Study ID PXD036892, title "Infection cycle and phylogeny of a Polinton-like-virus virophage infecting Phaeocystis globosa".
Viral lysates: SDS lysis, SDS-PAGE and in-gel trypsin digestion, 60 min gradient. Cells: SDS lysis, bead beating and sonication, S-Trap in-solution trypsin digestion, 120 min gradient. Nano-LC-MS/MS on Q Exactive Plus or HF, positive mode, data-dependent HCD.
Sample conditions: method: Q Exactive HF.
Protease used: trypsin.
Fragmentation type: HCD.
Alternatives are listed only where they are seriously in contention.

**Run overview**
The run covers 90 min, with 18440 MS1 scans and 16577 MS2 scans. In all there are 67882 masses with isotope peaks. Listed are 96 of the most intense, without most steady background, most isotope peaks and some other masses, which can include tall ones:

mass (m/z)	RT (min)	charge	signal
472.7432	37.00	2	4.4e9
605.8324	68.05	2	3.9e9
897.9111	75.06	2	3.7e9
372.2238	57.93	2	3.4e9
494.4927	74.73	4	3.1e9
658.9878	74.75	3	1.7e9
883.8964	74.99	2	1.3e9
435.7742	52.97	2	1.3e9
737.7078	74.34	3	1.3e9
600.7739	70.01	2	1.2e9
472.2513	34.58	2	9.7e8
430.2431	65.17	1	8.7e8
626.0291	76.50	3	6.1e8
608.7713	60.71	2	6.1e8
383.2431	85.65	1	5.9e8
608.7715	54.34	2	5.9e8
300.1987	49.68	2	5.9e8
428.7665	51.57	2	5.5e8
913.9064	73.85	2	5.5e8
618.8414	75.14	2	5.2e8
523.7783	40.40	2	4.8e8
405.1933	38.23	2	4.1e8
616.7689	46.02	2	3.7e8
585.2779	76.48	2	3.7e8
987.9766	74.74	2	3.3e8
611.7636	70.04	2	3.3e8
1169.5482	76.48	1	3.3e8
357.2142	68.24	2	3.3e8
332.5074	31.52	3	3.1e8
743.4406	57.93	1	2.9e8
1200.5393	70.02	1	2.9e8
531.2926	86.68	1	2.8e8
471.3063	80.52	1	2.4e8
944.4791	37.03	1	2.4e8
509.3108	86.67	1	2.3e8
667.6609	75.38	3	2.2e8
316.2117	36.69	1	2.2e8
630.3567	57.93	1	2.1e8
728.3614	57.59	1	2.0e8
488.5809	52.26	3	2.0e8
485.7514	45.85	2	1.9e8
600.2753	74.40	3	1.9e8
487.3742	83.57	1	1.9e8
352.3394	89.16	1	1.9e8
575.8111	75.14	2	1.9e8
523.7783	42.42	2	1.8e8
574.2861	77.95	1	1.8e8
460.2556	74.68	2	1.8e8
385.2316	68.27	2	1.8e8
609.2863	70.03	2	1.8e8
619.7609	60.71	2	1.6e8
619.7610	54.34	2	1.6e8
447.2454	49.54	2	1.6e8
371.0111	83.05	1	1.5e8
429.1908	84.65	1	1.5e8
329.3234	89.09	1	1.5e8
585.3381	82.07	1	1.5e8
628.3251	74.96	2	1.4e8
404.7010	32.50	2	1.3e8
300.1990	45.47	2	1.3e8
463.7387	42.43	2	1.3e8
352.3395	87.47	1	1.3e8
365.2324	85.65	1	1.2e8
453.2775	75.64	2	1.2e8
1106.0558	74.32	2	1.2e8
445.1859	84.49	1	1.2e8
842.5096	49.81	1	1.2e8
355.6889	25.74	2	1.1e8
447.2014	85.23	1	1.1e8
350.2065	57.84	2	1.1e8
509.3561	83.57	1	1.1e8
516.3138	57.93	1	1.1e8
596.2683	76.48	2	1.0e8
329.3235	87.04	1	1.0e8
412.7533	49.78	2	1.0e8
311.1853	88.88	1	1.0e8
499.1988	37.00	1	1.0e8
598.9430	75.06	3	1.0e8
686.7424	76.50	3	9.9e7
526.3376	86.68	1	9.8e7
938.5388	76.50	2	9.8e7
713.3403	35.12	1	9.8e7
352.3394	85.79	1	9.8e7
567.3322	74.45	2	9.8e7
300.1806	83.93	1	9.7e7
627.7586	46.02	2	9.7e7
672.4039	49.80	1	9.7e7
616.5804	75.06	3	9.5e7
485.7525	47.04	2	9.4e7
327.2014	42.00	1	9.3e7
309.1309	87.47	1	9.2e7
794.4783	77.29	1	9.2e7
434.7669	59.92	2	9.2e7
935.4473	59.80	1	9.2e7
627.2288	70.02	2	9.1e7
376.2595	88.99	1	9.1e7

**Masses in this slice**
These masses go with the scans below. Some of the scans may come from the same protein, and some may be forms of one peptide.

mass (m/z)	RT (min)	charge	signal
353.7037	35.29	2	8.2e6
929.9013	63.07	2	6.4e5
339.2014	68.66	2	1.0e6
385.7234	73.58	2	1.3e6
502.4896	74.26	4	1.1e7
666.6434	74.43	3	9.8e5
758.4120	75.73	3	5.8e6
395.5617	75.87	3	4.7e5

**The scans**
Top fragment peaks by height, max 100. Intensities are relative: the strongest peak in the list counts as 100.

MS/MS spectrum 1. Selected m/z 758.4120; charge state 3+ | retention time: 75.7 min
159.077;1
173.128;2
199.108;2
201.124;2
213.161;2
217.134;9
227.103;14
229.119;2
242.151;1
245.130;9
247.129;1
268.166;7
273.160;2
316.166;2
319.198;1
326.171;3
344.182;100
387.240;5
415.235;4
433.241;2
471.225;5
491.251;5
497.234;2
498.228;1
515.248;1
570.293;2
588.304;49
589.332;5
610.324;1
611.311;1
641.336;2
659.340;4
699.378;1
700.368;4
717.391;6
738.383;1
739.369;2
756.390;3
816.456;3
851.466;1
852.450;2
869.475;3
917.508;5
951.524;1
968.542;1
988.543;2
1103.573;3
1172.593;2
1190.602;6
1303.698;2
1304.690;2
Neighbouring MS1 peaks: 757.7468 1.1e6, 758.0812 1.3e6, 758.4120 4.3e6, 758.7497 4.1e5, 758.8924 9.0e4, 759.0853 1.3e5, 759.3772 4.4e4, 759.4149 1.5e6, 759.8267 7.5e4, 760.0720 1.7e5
Best hit: LLDTM[+15.9949]LDVANNAIGAISDLAVK - weak; else LPGSLRAHASLGHARSAELSSR - very weak
Different peptides fit this precursor.
Source protein: Uncharacterized protein (PANT1444_LOCUS15422, A0A7S0F484, Phaeocystis antarctica), if the peptide is right
Fragment matches for the leading candidate:
y5 2+: 273.160
y8: 816.456
y10-H2O: 968.542

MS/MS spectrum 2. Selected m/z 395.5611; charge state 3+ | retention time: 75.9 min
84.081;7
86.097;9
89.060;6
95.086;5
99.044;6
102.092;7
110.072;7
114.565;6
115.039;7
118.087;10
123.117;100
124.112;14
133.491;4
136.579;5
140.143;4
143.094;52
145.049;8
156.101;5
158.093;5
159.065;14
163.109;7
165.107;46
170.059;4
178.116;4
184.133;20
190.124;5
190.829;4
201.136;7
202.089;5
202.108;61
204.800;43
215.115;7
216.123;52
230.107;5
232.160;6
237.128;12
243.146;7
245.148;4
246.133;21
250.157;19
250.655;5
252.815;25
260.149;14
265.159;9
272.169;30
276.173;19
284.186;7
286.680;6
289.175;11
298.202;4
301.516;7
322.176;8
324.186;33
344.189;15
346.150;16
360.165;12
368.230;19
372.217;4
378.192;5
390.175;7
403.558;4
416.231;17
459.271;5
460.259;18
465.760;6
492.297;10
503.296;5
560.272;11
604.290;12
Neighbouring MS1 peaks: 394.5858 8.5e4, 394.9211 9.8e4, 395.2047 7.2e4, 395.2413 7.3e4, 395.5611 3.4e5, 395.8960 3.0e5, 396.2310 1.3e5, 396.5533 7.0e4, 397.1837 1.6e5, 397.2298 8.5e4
Best hit: GSGKPRGINAAR selected as M+1 - weak; else SISRADGLLPR - very weak
Different peptides fit this precursor.
Source protein: Ribosomal protein S23 (PANT1444_LOCUS21077, A0A7S0I5F0, Phaeocystis antarctica), if the peptide is right
Fragment matches for the leading candidate:
y4 2+: 216.123
b3: 202.089
y1-NH3: 158.093
b8-H2O 2+: 368.230
immonium K-NH3: 84.081
immonium L/I: 86.097

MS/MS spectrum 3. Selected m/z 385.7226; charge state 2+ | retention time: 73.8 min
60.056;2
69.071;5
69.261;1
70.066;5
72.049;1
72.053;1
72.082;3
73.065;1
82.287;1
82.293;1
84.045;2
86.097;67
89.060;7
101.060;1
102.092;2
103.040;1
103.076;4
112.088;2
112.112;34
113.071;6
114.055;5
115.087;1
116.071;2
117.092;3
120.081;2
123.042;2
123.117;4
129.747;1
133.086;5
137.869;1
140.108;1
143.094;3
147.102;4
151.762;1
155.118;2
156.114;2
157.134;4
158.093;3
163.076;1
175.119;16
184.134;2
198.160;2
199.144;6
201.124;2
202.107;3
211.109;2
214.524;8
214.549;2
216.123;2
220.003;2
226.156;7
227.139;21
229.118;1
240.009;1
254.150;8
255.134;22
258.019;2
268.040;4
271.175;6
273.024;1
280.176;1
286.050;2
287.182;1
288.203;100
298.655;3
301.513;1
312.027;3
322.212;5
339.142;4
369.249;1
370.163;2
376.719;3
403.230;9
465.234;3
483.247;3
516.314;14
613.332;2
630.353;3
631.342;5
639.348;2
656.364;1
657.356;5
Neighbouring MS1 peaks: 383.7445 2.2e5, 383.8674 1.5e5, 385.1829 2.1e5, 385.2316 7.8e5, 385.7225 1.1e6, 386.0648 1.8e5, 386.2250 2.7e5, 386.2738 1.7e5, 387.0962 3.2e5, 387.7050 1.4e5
Best hit: unknown

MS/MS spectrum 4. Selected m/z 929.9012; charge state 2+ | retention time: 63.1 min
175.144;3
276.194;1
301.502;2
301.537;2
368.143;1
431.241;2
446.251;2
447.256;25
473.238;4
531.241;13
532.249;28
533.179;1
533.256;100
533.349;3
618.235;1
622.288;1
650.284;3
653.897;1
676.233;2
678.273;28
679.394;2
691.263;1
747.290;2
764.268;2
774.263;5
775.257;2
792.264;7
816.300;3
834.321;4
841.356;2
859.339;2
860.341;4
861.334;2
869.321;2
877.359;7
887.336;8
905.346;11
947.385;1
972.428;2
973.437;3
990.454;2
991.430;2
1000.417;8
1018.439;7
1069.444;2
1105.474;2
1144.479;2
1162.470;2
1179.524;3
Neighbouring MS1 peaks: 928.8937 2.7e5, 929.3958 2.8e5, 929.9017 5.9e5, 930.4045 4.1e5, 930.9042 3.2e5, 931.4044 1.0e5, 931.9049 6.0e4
Best hit: unassigned

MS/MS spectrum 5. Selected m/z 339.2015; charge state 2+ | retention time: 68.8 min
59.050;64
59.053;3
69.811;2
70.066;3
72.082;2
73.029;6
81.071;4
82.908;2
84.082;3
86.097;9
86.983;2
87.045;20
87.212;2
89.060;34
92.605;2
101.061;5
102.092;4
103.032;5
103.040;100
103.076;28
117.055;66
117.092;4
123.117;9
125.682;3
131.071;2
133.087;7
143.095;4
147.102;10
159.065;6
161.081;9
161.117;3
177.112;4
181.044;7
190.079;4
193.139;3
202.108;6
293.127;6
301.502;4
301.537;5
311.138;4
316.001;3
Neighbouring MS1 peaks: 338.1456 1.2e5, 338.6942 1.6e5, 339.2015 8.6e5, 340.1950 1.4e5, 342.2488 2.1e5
Best hit: unknown

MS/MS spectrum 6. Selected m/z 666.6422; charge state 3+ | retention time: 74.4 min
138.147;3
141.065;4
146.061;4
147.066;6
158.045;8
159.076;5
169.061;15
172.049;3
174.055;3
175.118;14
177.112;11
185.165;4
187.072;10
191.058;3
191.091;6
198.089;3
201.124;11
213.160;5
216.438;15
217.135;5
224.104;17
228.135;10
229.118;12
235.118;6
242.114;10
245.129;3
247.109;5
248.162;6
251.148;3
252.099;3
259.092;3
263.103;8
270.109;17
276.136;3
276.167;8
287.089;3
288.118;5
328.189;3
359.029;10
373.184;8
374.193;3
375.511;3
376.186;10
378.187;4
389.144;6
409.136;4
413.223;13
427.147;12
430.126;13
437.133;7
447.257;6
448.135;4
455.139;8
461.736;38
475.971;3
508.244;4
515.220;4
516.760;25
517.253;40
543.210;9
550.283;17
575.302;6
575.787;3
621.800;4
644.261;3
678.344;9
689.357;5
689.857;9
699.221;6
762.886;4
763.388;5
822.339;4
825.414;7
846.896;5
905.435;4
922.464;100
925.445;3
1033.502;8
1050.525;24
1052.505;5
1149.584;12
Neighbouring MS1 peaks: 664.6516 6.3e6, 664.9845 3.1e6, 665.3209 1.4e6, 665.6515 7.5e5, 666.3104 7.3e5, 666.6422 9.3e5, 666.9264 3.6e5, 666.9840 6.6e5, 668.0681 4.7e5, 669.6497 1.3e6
Best hit: no reliable match

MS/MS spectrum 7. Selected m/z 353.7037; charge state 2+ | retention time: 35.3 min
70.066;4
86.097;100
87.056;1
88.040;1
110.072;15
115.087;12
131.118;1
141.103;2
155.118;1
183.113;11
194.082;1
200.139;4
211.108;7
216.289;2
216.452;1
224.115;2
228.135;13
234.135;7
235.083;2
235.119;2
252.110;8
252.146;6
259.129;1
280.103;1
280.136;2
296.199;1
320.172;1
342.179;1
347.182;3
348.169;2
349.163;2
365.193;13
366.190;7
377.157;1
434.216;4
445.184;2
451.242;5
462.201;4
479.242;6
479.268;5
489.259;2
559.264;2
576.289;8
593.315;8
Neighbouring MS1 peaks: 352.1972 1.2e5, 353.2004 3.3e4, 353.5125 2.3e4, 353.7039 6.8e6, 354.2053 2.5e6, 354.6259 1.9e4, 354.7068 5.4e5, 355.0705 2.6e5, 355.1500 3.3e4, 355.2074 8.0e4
Best hit: not identified

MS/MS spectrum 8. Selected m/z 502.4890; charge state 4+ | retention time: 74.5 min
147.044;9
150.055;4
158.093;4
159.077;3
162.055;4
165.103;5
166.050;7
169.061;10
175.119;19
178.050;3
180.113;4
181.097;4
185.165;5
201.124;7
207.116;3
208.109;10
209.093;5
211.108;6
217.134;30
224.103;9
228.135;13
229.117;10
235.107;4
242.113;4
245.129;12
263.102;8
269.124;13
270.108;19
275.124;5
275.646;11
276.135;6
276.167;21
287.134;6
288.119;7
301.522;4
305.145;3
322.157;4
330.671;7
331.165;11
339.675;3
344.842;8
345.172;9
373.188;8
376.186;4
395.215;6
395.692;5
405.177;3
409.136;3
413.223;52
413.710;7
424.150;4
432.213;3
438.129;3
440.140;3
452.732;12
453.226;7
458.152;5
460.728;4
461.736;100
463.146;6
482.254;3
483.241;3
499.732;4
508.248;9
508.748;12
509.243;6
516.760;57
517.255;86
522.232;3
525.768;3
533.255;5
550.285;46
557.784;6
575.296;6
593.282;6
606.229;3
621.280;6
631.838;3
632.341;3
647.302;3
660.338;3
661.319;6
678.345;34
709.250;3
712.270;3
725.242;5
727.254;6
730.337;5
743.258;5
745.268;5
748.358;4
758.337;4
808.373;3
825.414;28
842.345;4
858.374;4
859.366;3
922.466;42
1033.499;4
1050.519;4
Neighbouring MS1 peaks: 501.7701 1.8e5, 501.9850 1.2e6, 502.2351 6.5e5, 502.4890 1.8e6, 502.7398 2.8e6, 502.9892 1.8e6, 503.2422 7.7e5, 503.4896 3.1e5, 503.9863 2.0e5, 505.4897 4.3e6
Best hit: YKTSAEQPAGSPEAETLEV - very weak
Source protein: Coproporphyrinogen oxidase (PANT1444_LOCUS13583, A0A7S0EWR2, Phaeocystis antarctica), if the peptide is right
Fragment matches:
y6: 661.319
y18 2+: 922.466
y18 4+: 461.736
b5 2+: 276.135
b7: 808.373
b8 2+: 453.226
b10: 1033.499
b10 2+: 517.255
y2-H2O: 229.117
b3-NH3: 376.186
b5-H2O: 533.255
b7-H2O 2+: 395.692
b10-H2O 2+: 508.248
b10-NH3 2+: 508.748
b10-NH3 2+ isotope: 509.243

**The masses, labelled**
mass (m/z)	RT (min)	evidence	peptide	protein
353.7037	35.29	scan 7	no label	-
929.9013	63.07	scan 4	no label	-
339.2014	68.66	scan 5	no label	-
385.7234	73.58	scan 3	no label	-
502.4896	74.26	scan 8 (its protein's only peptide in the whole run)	YKTSAEQPAGSPEAETLEV (only a guess)	Coproporphyrinogen oxidase (A0A7S0EWR2), if the peptide is right (rests on one peptide)
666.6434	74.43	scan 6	no label	-
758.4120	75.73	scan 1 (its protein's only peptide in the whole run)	LLDTM[+15.9949]LDVANNAIGAISDLAVK (uncertain)	Uncharacterized protein (A0A7S0F484), if the peptide is right (rests on one peptide)
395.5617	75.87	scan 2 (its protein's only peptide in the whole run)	GSGKPRGINAAR selected as M+1 (uncertain)	Ribosomal protein S23 (A0A7S0I5F0), if the peptide is right (rests on one peptide)